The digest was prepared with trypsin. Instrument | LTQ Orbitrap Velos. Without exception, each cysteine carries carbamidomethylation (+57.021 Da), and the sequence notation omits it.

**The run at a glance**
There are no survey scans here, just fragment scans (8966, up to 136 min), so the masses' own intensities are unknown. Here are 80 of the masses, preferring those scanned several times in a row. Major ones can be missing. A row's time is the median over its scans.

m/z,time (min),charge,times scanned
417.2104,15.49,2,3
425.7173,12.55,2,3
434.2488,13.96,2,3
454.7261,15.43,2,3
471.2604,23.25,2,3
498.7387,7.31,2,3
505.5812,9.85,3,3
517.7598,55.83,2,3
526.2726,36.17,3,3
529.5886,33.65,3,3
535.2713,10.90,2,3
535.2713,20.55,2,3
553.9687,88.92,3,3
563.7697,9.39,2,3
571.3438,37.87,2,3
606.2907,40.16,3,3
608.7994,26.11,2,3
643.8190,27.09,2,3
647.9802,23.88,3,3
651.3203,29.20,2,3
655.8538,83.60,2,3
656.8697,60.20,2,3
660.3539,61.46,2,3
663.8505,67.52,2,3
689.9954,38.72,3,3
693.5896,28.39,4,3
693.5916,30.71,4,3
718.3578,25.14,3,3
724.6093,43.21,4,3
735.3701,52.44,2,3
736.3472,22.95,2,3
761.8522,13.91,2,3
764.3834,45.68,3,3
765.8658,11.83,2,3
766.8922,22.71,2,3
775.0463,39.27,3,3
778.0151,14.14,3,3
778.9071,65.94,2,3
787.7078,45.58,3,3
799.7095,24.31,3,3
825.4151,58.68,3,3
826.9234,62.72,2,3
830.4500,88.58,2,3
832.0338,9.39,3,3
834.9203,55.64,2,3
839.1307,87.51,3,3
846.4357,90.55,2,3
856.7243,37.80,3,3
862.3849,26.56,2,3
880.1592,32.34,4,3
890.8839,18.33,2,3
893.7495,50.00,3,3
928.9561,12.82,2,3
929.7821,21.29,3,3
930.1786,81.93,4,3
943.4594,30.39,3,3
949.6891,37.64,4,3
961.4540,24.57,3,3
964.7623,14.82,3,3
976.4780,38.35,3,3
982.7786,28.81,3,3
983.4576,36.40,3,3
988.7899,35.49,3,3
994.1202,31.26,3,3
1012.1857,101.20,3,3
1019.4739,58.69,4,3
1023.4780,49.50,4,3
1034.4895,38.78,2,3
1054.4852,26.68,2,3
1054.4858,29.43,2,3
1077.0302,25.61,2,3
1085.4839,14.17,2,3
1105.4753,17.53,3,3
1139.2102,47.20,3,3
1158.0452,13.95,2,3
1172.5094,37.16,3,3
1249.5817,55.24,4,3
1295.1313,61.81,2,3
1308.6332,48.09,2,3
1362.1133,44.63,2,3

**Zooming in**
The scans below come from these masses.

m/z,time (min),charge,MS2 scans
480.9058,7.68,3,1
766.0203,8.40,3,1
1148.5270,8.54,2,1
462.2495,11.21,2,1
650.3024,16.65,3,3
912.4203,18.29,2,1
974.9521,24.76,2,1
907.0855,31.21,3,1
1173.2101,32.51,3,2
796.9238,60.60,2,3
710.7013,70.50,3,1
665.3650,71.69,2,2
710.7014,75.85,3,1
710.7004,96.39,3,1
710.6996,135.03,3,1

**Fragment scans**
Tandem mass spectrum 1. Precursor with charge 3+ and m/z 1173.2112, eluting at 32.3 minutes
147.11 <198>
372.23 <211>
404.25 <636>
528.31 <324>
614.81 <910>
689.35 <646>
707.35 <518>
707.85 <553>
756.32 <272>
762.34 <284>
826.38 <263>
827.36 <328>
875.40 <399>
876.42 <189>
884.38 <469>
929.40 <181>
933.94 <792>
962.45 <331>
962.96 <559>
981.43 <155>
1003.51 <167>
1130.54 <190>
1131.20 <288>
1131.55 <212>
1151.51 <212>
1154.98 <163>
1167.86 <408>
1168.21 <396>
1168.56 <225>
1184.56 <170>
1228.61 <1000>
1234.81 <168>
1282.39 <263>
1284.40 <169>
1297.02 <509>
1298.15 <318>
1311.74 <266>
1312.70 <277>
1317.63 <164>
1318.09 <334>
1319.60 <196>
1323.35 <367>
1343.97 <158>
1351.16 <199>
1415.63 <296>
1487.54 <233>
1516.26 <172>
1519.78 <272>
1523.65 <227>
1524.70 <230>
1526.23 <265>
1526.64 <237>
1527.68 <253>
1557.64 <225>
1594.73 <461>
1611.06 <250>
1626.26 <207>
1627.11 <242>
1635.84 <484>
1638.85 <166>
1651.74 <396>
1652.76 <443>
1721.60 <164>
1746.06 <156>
Hits:
#1 GAP[Oxidation]GDRGEAGPP[Oxidation]GPAGFAGPP[Oxidation]GADGQPGAKGEP[Oxidation]GDTGVK: 0.35
Marked peaks: 147.11: y1 | 404.25: y4 | 614.81: y13++ | 689.35: y7 | 707.35: y15++ | 707.85: y15++ isotope | 756.32: b8 | 762.34: b17++ | 826.38: b19++ | 827.36: b9 | 875.40: y9 | 876.42: y19-H2O++ | 884.38: b10 | 933.94: y20++ | 962.45: y21++ | 981.43: b11 | 1003.51: y10 | 1131.55: y12 | 1151.51: b13 | 1228.61: y13 | 1317.63: y29++ | 1319.60: b15 | 1594.73: b18 | 1651.74: b19

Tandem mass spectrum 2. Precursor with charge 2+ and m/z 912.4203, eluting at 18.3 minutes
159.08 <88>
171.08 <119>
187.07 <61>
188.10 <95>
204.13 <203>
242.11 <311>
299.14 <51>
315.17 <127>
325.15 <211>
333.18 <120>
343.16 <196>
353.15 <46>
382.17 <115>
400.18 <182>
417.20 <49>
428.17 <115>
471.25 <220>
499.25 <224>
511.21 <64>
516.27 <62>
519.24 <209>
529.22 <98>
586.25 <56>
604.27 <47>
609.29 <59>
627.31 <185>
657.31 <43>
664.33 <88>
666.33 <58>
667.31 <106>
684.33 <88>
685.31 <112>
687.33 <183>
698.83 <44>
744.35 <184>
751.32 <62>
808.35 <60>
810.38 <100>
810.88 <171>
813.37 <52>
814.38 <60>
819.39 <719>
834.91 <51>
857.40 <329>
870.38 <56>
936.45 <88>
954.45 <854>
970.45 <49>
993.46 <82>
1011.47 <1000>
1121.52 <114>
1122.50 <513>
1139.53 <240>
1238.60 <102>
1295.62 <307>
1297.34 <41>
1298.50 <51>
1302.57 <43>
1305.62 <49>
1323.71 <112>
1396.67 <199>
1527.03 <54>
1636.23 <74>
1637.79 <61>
Hits:
#1 GEP[Oxidation]GATGVQGPP[Oxidation]GPAGEEGK: 0.70
Marked peaks: 159.08: a2 | 171.08: internal P[Oxidation]G | 187.07: b2 | 204.13: y2 | 242.11: internal P[Oxidation]GA | 315.17: y3-H2O | 325.15: internal GPP[Oxidation]G | 333.18: y3 | 343.16: internal P[Oxidation]GAT | 400.18: a5 | 428.17: b5 | 499.25: internal P[Oxidation]GATGV | 511.21: b6-H2O | 519.24: y5 | 529.22: b6 | 586.25: b7 | 667.31: b8-H2O | 685.31: b8 | 687.33: y7 | 698.83: y15++ | 744.35: y8 | 810.38: y18-H2O++ | 810.88: y18-NH3++ | 813.37: b9 | 819.39: y18++ | 857.40: y9 | 936.45: y10-H2O | 954.45: y10 | 993.46: y11-H2O | 1011.47: y11 | 1121.52: y12-H2O | 1122.50: y12-NH3 | 1139.53: y12 | 1238.60: y13 | 1295.62: y14 | 1396.67: y15

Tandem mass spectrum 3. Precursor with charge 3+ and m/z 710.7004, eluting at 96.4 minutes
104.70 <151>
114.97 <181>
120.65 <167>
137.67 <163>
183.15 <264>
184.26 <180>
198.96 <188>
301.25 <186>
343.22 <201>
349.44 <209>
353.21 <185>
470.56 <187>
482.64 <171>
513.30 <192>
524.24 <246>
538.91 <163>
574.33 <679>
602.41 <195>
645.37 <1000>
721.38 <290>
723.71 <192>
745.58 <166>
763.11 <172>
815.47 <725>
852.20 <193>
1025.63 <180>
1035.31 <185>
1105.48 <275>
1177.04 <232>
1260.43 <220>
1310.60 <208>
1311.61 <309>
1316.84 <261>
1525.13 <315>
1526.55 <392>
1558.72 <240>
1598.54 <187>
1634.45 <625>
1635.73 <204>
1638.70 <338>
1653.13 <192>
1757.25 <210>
Hits:
#1 GPP[Oxidation]GAQGPP[Oxidation]GSP[Oxidation]GPLGIAGLTGAR: 0.30
Marked peaks: 513.30: y11++ | 524.24: b6 | 574.33: y6 | 645.37: y7 | 815.47: y9 | 1025.63: y11 | 1105.48: b13

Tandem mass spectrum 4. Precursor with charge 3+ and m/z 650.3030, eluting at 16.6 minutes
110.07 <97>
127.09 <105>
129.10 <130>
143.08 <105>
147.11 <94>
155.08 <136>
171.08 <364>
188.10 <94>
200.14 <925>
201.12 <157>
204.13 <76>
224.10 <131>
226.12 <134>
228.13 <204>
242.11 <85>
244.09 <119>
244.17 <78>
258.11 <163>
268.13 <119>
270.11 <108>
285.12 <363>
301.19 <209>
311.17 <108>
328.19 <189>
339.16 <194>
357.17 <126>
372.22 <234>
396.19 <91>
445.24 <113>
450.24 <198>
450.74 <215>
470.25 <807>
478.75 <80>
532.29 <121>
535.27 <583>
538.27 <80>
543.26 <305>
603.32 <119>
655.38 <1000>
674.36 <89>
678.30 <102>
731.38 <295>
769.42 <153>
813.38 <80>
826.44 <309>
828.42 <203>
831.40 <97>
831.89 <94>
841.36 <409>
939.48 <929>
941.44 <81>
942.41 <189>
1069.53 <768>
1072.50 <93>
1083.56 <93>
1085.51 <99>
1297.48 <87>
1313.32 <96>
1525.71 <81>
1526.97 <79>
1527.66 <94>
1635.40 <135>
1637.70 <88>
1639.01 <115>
Hits:
#1 DGPP[Oxidation]GPAGNSGSP[Oxidation]GNP[Oxidation]GIAGPK: 0.70
#2 DGPPGP[Oxidation]AGNSGSP[Oxidation]GNP[Oxidation]GIAGPK: 0.05
Marked peaks, assuming the first: 129.10: y1-H2O | 147.11: y1 | 226.12: internal GPA | 242.11: a3 | 244.17: y2 | 258.11: internal GSP[Oxidation] | 268.13: internal GPP[Oxidation] | 270.11: b3 | 285.12: internal P[Oxidation]GN | 301.19: y3 | 328.19: y7++ | 339.16: internal P[Oxidation]GPA | 372.22: y4 | 396.19: internal P[Oxidation]GPAG | 470.25: y10++ | 655.38: y7 | 769.42: y8 | 826.44: y9 | 831.40: y19-H2O++ | 831.89: y19-NH3++ | 939.48: y10

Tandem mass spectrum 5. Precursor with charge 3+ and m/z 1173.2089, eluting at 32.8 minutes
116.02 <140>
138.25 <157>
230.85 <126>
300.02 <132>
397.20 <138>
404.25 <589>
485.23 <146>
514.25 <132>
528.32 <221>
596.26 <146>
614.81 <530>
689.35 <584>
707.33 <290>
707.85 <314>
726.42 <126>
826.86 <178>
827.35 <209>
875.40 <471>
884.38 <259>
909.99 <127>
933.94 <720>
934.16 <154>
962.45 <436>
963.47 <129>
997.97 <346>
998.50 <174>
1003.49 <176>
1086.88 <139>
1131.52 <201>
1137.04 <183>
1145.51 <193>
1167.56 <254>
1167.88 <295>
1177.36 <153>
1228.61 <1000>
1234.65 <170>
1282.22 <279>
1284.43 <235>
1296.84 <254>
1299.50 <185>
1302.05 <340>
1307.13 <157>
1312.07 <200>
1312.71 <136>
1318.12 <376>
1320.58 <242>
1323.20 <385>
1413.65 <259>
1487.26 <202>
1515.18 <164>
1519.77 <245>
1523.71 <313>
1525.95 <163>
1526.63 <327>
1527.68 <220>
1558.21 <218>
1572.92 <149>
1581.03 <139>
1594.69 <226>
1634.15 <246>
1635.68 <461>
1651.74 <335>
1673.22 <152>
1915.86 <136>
Hits:
#1 GAP[Oxidation]GDRGEAGPP[Oxidation]GPAGFAGPP[Oxidation]GADGQPGAKGEP[Oxidation]GDTGVK: 0.35
Marked peaks: 404.25: y4 | 614.81: y13++ | 689.35: y7 | 827.35: b9 | 875.40: y9 | 884.38: b10 | 933.94: y20++ | 962.45: y21++ | 997.97: y22++ | 1003.49: y10 | 1145.51: b26++ | 1228.61: y13 | 1523.71: b17 | 1651.74: b19

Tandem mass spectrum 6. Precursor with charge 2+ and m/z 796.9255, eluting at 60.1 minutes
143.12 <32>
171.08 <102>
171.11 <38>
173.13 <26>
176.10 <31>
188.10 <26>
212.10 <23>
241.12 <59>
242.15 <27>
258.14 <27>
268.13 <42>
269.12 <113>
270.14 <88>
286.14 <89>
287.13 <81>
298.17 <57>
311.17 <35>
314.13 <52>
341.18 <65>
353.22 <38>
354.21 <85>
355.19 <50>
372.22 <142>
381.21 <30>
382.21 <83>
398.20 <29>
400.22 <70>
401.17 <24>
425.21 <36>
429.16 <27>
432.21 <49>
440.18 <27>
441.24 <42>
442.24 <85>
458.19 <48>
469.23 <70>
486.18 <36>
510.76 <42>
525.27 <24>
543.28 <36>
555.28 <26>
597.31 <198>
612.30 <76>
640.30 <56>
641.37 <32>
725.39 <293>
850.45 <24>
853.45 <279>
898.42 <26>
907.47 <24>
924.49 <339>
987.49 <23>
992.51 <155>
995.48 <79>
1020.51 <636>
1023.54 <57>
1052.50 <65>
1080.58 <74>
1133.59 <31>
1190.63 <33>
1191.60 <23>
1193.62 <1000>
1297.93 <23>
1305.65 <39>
Hits:
#1 GATGLP[Oxidation]GVAGAP[Oxidation]GLP[Oxidation]GPR: 0.35
Marked peaks: 143.12: internal GL-CO | 171.08: internal P[Oxidation]G | 171.11: internal GL | 212.10: b3-H2O | 268.13: internal P[Oxidation]GP | 269.12: b4-H2O | 270.14: internal P[Oxidation]GV | 287.13: b4 | 341.18: internal GLP[Oxidation]G | 372.22: a5 | 381.21: internal LP[Oxidation]GP | 382.21: b5-H2O | 398.20: internal P[Oxidation]GVAG | 400.22: b5 | 425.21: y4-NH3 | 442.24: y4 | 469.23: internal P[Oxidation]GVAGA | 597.31: y13++ | 725.39: y7 | 853.45: y9 | 924.49: y10 | 1020.51: b13-H2O | 1080.58: y12 | 1133.59: b14-H2O | 1193.62: y13

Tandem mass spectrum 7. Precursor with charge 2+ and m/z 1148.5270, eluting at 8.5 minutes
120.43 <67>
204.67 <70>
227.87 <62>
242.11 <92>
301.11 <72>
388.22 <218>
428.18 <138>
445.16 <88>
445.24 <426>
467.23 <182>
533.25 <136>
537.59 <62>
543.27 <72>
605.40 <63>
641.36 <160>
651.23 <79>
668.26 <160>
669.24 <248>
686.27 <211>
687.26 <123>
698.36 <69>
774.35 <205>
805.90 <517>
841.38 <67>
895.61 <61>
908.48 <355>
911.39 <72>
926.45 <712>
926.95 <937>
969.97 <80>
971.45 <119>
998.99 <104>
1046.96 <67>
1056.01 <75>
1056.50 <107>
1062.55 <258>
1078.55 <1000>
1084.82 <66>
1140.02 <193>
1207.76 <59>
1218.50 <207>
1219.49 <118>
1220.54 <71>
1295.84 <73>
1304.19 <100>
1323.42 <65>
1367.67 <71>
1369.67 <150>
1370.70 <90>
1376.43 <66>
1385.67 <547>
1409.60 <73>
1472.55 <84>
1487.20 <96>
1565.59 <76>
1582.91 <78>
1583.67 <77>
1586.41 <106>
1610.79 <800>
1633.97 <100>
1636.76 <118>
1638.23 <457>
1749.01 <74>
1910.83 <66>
Hits:
#1 GENGSP[Oxidation]GAPGAP[Oxidation]GHP[Oxidation]GPP[Oxidation]GPVGPSGK: 0.35
Marked peaks: 242.11: internal P[Oxidation]GA | 301.11: b3 | 388.22: y4 | 445.16: b5 | 445.24: y5 | 467.23: internal P[Oxidation]GAPGA | 533.25: internal PGAP[Oxidation]GH | 641.36: y7 | 668.26: b8-H2O | 669.24: b8-NH3 | 686.27: b8 | 805.90: y18++ | 908.48: y10 | 911.39: b11 | 926.45: y21++ | 926.95: y21++ isotope | 969.97: y22++ | 1046.96: b24++ | 1078.55: y12 | 1140.02: precursor-NH3++ | 1218.50: b14 | 1367.67: y15-H2O | 1385.67: y15 | 1610.79: y18

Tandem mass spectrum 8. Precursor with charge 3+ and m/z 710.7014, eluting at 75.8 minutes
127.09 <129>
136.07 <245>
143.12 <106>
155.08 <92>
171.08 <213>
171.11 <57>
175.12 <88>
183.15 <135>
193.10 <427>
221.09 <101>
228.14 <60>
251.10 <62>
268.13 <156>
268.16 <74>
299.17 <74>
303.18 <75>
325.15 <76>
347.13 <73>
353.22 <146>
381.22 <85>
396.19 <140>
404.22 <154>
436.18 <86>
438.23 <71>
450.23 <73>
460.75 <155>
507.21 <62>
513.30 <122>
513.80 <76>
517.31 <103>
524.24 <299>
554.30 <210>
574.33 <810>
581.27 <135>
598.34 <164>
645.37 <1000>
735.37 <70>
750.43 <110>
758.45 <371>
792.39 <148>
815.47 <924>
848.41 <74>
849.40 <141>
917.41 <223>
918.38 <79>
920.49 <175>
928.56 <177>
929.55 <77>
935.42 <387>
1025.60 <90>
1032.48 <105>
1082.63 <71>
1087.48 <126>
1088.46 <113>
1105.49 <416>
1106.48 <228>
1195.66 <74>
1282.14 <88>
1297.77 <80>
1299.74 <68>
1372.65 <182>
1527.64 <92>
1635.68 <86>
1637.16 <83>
Hits:
#1 GPP[Oxidation]GAQGPP[Oxidation]GSP[Oxidation]GPLGIAGLTGAR: 0.60
#2 GP[Oxidation]PGAQGPP[Oxidation]GSP[Oxidation]GPLGIAGLTGAR: 0.05
Marked peaks, assuming the first: 127.09: a2 | 155.08: b2 | 171.08: internal P[Oxidation]G | 175.12: y1 | 268.13: b3 | 299.17: internal GIAG | 303.18: y3 | 325.15: b4 | 396.19: b5 | 404.22: y4 | 438.23: internal P[Oxidation]GPLG | 507.21: b6-NH3 | 513.30: y11++ | 517.31: y5 | 524.24: b6 | 574.33: y6 | 581.27: b7 | 598.34: y13++ | 645.37: y7 | 758.45: y8 | 815.47: y9 | 917.41: b11-H2O | 918.38: b11-NH3 | 928.56: y10 | 935.42: b11 | 1025.60: y11 | 1082.63: y12 | 1087.48: b13-H2O | 1088.46: b13-NH3 | 1105.49: b13 | 1195.66: y13 | 1372.65: b16

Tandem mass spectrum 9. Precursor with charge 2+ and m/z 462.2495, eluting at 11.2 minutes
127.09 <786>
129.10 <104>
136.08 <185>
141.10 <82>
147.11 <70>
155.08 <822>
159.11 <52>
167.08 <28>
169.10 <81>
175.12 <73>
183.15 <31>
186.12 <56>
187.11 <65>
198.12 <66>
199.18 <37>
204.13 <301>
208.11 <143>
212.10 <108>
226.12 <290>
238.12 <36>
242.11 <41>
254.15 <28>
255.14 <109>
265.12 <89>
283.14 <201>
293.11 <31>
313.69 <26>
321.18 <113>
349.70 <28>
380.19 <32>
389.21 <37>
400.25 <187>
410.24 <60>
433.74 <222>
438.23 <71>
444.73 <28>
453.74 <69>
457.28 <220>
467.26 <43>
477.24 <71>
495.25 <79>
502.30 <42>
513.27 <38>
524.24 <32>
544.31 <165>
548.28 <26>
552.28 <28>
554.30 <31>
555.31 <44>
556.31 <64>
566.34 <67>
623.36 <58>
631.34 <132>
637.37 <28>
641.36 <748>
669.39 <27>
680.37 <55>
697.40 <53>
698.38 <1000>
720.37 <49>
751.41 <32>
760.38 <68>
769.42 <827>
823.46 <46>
Hits:
#1 GPAGPSGPVGK: 0.99
Marked peaks: 127.09: a2 | 129.10: y1-H2O | 141.10: internal PA-CO | 147.11: y1 | 155.08: b2 | 169.10: internal PA | 186.12: y2-H2O | 187.11: y2-NH3 | 198.12: a3 | 204.13: y2 | 208.11: b3-H2O | 226.12: b3 | 242.11: internal GPS | 254.15: internal GPV | 255.14: a4 | 283.14: b4 | 321.18: y7++ | 349.70: y8++ | 380.19: b5 | 400.25: y4 | 433.74: y10++ | 438.23: internal PSGPV | 453.74: precursor-NH3++ | 457.28: y5 | 495.25: internal PSGPVG | 544.31: y6 | 641.36: y7 | 680.37: y8-H2O | 698.38: y8 | 720.37: b9 | 751.41: y9-H2O | 769.42: y9

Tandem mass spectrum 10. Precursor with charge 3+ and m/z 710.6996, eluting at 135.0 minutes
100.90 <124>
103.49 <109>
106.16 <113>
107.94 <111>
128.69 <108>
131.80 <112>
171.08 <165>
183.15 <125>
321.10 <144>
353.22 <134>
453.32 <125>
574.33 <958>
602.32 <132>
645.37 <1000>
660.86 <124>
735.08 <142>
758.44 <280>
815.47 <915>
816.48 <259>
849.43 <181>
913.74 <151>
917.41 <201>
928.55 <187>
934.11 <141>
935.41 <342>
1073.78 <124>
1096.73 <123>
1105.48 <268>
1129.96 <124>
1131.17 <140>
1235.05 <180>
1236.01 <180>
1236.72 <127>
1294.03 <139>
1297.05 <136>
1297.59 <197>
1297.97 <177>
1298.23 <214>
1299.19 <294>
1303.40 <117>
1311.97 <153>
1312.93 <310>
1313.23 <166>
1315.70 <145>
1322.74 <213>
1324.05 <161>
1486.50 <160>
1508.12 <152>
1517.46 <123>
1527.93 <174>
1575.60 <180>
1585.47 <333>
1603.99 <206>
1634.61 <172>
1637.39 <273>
Hits:
#1 GPP[Oxidation]GAQGPP[Oxidation]GSP[Oxidation]GPLGIAGLTGAR: 0.20
#2 GP[Oxidation]P[Oxidation]GAQGPPGSP[Oxidation]GPLGIAGLTGAR: 0.05
#3 GP[Oxidation]PGAQGPP[Oxidation]GSP[Oxidation]GPLGIAGLTGAR: 0.05
Marked peaks, assuming the first: 574.33: y6 | 645.37: y7 | 758.44: y8 | 815.47: y9 | 917.41: b11-H2O | 928.55: y10 | 935.41: b11 | 1105.48: b13 | 1297.59: b15-H2O

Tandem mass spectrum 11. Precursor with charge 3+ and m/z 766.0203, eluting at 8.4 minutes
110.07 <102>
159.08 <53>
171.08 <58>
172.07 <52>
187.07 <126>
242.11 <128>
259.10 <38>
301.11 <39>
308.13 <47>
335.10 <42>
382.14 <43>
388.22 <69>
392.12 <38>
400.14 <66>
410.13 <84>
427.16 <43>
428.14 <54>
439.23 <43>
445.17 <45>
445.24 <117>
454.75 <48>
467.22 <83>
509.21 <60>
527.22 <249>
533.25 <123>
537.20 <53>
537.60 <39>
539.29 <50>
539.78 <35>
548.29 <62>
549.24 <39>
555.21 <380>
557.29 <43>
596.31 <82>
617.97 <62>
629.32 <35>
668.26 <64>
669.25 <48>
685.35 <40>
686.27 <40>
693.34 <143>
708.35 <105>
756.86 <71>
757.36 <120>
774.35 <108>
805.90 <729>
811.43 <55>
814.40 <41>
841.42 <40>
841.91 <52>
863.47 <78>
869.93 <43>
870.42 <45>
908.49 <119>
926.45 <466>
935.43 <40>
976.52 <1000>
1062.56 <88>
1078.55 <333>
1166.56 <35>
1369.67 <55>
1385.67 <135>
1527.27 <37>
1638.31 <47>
Hits:
#1 GENGSP[Oxidation]GAPGAP[Oxidation]GHP[Oxidation]GPP[Oxidation]GPVGPSGK: 0.70
Marked peaks: 110.07: imm. H | 159.08: a2 | 171.08: internal P[Oxidation]G | 172.07: internal NG | 187.07: b2 | 242.11: internal P[Oxidation]GA | 259.10: internal NGS | 301.11: b3 | 308.13: internal P[Oxidation]GH | 388.22: y4 | 427.16: b5-H2O | 428.14: b5-NH3 | 445.17: b5 | 445.24: y5 | 454.75: y10++ | 467.22: internal P[Oxidation]GAPGA | 533.25: internal PGAP[Oxidation]GH | 539.78: y12++ | 668.26: b8-H2O | 669.25: b8-NH3 | 686.27: b8 | 693.34: y15++ | 805.90: y18++ | 811.43: y9 | 841.42: y19++ | 869.93: y20++ | 908.49: y10 | 926.45: y21++ | 1078.55: y12 | 1385.67: y15

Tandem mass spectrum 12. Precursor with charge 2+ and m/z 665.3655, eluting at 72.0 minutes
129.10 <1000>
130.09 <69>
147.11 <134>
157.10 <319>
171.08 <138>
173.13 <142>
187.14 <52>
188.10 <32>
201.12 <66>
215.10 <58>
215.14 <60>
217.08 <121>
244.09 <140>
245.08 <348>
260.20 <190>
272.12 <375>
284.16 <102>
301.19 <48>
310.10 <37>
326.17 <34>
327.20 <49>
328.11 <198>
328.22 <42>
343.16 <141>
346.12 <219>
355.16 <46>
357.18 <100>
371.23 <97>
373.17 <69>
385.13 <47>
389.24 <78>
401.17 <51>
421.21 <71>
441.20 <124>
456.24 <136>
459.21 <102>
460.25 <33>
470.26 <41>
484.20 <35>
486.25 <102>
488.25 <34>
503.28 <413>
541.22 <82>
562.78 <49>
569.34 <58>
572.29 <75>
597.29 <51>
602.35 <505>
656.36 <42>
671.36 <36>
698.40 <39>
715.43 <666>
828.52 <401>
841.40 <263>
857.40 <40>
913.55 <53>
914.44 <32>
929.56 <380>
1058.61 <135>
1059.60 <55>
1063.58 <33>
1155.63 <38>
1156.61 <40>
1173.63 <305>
Hits:
#1 GVN[Deamidated]ETLLVNELK: 0.99
Marked peaks: 129.10: a2 | 130.09: y1-NH3 | 147.11: y1 | 157.10: b2 | 187.14: internal TL-CO | 215.10: internal VN[Deamidated] | 215.14: internal TL | 217.08: internal N[Deamidated]E-CO | 244.09: internal NE | 245.08: internal N[Deamidated]E | 260.20: y2 | 272.12: b3 | 327.20: internal LVN | 328.11: internal N[Deamidated]ET-H2O | 328.22: internal TLL | 343.16: internal VNE | 346.12: internal N[Deamidated]ET | 357.18: internal NEL | 371.23: y3-H2O | 373.17: a4 | 389.24: y3 | 401.17: b4 | 456.24: internal LVNE | 459.21: internal N[Deamidated]ETL | 484.20: b5-H2O | 486.25: y4-NH3 | 503.28: y4 | 597.29: b6-H2O | 602.35: y5 | 656.36: precursor-H2O++ | 698.40: y6-NH3 | 715.43: y6 | 828.52: y7 | 929.56: y8 | 1058.61: y9 | 1155.63: y10-H2O | 1156.61: y10-NH3 | 1173.63: y10

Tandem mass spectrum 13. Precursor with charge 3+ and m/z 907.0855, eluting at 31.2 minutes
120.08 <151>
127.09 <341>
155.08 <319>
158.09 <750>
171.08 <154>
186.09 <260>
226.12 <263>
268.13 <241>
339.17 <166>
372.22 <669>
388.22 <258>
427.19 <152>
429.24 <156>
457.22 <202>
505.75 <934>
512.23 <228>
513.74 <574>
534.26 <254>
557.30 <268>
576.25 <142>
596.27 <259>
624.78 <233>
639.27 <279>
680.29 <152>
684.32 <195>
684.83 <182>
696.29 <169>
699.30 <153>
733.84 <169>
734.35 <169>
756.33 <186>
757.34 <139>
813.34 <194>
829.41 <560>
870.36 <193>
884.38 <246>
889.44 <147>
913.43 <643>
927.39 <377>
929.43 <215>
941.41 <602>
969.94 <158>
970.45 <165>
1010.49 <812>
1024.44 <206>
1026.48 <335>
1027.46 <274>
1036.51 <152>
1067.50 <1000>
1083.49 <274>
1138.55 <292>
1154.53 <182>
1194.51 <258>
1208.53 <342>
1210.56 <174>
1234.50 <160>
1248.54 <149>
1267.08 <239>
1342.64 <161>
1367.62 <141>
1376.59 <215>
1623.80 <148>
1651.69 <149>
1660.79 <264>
Hits:
#1 GAP[Oxidation]GDRGEP[Oxidation]GPP[Oxidation]GP[Oxidation]AGFAGPP[Oxidation]GADGQPGAK: 0.25
#2 GAP[Oxidation]GDRGEP[Oxidation]GP[Oxidation]P[Oxidation]GPAGFAGPP[Oxidation]GADGQPGAK: 0.10
Marked peaks, assuming the first: 120.08: imm. F | 226.12: internal AGP | 268.13: internal P[Oxidation]GP | 339.17: internal AGPP[Oxidation] | 372.22: y4 | 457.22: y10++ | 505.75: y11++ | 512.23: b11++ | 534.26: y12++ | 557.30: y6 | 680.29: b15-H2O++ | 756.33: b8 | 913.43: y10 | 1010.49: y11 | 1024.44: b23++ | 1067.50: y12 | 1138.55: y13 | 1342.64: y15

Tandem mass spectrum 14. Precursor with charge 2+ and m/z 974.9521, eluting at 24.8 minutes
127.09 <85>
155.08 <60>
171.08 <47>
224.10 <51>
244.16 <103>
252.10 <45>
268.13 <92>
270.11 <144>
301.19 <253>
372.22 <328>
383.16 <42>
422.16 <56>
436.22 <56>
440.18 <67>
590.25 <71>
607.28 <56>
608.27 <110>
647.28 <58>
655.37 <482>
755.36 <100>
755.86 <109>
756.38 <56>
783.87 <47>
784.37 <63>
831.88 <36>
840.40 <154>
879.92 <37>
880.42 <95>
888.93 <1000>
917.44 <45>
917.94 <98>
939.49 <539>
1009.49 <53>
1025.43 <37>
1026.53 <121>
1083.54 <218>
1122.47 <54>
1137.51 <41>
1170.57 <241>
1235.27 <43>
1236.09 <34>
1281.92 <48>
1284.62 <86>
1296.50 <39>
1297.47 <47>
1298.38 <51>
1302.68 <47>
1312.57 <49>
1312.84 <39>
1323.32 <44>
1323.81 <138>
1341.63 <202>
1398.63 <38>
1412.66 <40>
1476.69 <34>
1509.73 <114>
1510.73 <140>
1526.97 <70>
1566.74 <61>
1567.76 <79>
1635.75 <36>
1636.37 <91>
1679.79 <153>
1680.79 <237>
Hits:
#1 DGPP[Oxidation]GPAGNSGSP[Oxidation]GNP[Oxidation]GIAGPK: 0.75
Marked peaks: 127.09: internal GP-CO | 155.08: internal GP | 171.08: internal P[Oxidation]G | 244.16: y2 | 252.10: b3-H2O | 268.13: internal GPP[Oxidation] | 270.11: b3 | 301.19: y3 | 372.22: y4 | 383.16: b4 | 422.16: b5-H2O | 436.22: internal PP[Oxidation]GPA | 440.18: b5 | 590.25: b7-H2O | 608.27: b7 | 647.28: b8-H2O | 655.37: y7 | 755.36: y17++ | 755.86: y17++ isotope | 783.87: y18++ | 784.37: y18++ isotope | 831.88: y19-NH3++ | 840.40: y19++ | 879.92: y20-H2O++ | 880.42: y20-NH3++ | 888.93: y20++ | 917.44: y21++ | 917.94: y21++ isotope | 939.49: y10 | 1009.49: y11-NH3 | 1026.53: y11 | 1083.54: y12 | 1170.57: y13 | 1284.62: y14 | 1341.63: y15 | 1412.66: y16 | 1509.73: y17 | 1510.73: y17 isotope | 1566.74: y18 | 1679.79: y19 | 1680.79: y19 isotope

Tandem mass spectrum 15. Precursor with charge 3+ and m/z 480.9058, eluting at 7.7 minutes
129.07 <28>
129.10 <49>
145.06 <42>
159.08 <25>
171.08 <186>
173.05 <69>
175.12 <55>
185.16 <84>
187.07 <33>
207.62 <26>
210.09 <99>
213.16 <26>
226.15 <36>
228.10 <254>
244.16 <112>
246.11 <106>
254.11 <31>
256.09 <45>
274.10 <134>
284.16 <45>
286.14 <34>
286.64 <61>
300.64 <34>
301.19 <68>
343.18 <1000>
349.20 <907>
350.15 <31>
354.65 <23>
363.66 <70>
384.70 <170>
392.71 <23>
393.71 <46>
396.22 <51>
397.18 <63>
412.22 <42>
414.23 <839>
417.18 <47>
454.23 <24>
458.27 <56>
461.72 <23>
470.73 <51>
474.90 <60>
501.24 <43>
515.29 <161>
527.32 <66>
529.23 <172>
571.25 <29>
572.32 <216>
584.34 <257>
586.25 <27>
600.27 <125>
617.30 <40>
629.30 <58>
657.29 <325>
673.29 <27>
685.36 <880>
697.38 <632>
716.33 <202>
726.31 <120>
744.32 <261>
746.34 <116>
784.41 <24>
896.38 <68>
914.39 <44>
Hits:
#1 GERGEAGSP[Oxidation]GIP[Oxidation]GPK: 0.90
Marked peaks: 129.07: internal AG | 129.10: y1-H2O | 145.06: internal GS | 159.08: a2 | 171.08: internal P[Oxidation]G | 187.07: b2 | 207.62: y4++ | 226.15: y2-H2O | 244.16: y2 | 284.16: y3-NH3 | 300.64: b6++ | 301.19: y3 | 349.20: y7++ | 363.66: b8-H2O++ | 392.71: y8++ | 396.22: y4-H2O | 412.22: y9-H2O++ | 414.23: y4 | 454.23: internal P[Oxidation]GIP[Oxidation]G | 474.90: precursor-H2O+++ | 501.24: a5 | 527.32: y5 | 529.23: b5 | 584.34: y6 | 600.27: b6 | 629.30: a7 | 657.29: b7 | 697.38: y7 | 716.33: a8 | 726.31: b8-H2O | 744.32: b8 | 784.41: y8 | 896.38: b10-H2O | 914.39: b10

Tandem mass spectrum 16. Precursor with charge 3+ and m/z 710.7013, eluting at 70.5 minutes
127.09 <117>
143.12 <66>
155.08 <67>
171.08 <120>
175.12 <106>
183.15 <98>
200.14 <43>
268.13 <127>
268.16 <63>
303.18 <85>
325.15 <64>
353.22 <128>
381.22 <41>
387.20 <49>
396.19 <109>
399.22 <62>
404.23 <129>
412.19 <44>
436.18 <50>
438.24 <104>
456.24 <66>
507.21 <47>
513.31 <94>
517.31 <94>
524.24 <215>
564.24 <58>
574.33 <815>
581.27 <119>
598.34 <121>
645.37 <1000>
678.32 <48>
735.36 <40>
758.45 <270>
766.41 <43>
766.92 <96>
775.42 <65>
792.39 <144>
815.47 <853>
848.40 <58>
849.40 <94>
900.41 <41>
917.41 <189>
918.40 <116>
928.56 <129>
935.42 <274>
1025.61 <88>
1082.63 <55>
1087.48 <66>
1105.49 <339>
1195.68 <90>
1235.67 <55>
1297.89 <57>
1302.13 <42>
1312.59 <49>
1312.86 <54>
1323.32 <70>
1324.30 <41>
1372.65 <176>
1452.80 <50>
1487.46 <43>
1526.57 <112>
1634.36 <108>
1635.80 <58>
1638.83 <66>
Hits:
#1 GPP[Oxidation]GAQGPP[Oxidation]GSP[Oxidation]GPLGIAGLTGAR: 0.70
#2 GP[Oxidation]PGAQGPP[Oxidation]GSP[Oxidation]GPLGIAGLTGAR: 0.05
Marked peaks, assuming the first: 127.09: a2 | 155.08: b2 | 171.08: internal P[Oxidation]G | 175.12: y1 | 268.13: b3 | 268.16: internal GPL | 303.18: y3 | 325.15: b4 | 387.20: y4-NH3 | 396.19: b5 | 404.23: y4 | 438.24: internal P[Oxidation]GPLG | 507.21: b6-NH3 | 513.31: y11++ | 517.31: y5 | 524.24: b6 | 564.24: b7-NH3 | 574.33: y6 | 581.27: b7 | 598.34: y13++ | 645.37: y7 | 678.32: b8 | 758.45: y8 | 766.41: y17-H2O++ | 775.42: y17++ | 815.47: y9 | 848.40: b10 | 917.41: b11-H2O | 918.40: b11-NH3 | 928.56: y10 | 935.42: b11 | 1025.61: y11 | 1082.63: y12 | 1087.48: b13-H2O | 1105.49: b13 | 1195.68: y13 | 1372.65: b16 | 1452.80: y16

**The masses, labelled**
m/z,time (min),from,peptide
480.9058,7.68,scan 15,GERGEAGSP[Oxidation]GIP[Oxidation]GPK
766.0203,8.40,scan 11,GENGSP[Oxidation]GAPGAP[Oxidation]GHP[Oxidation]GPP[Oxidation]GPVGPSGK (uncertain)
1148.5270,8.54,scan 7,GENGSP[Oxidation]GAPGAP[Oxidation]GHP[Oxidation]GPP[Oxidation]GPVGPSGK (only a guess)
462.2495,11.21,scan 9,GPAGPSGPVGK
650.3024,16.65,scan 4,DGPP[Oxidation]GPAGNSGSP[Oxidation]GNP[Oxidation]GIAGPK (uncertain)
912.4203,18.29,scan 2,GEP[Oxidation]GATGVQGPP[Oxidation]GPAGEEGK (uncertain)
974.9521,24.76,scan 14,DGPP[Oxidation]GPAGNSGSP[Oxidation]GNP[Oxidation]GIAGPK (uncertain)
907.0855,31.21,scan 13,GAP[Oxidation]GDRGEP[Oxidation]GPP[Oxidation]GP[Oxidation]AGFAGPP[Oxidation]GADGQPGAK (only a guess)
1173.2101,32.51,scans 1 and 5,GAP[Oxidation]GDRGEAGPP[Oxidation]GPAGFAGPP[Oxidation]GADGQPGAKGEP[Oxidation]GDTGVK (only a guess)
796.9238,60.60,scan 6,GATGLP[Oxidation]GVAGAP[Oxidation]GLP[Oxidation]GPR (only a guess)
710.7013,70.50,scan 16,GPP[Oxidation]GAQGPP[Oxidation]GSP[Oxidation]GPLGIAGLTGAR (uncertain)
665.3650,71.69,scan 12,GVN[Deamidated]ETLLVNELK
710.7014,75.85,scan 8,GPP[Oxidation]GAQGPP[Oxidation]GSP[Oxidation]GPLGIAGLTGAR (uncertain)
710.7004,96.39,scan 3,GPP[Oxidation]GAQGPP[Oxidation]GSP[Oxidation]GPLGIAGLTGAR (only a guess)
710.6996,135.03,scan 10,GPP[Oxidation]GAQGPP[Oxidation]GSP[Oxidation]GPLGIAGLTGAR (only a guess)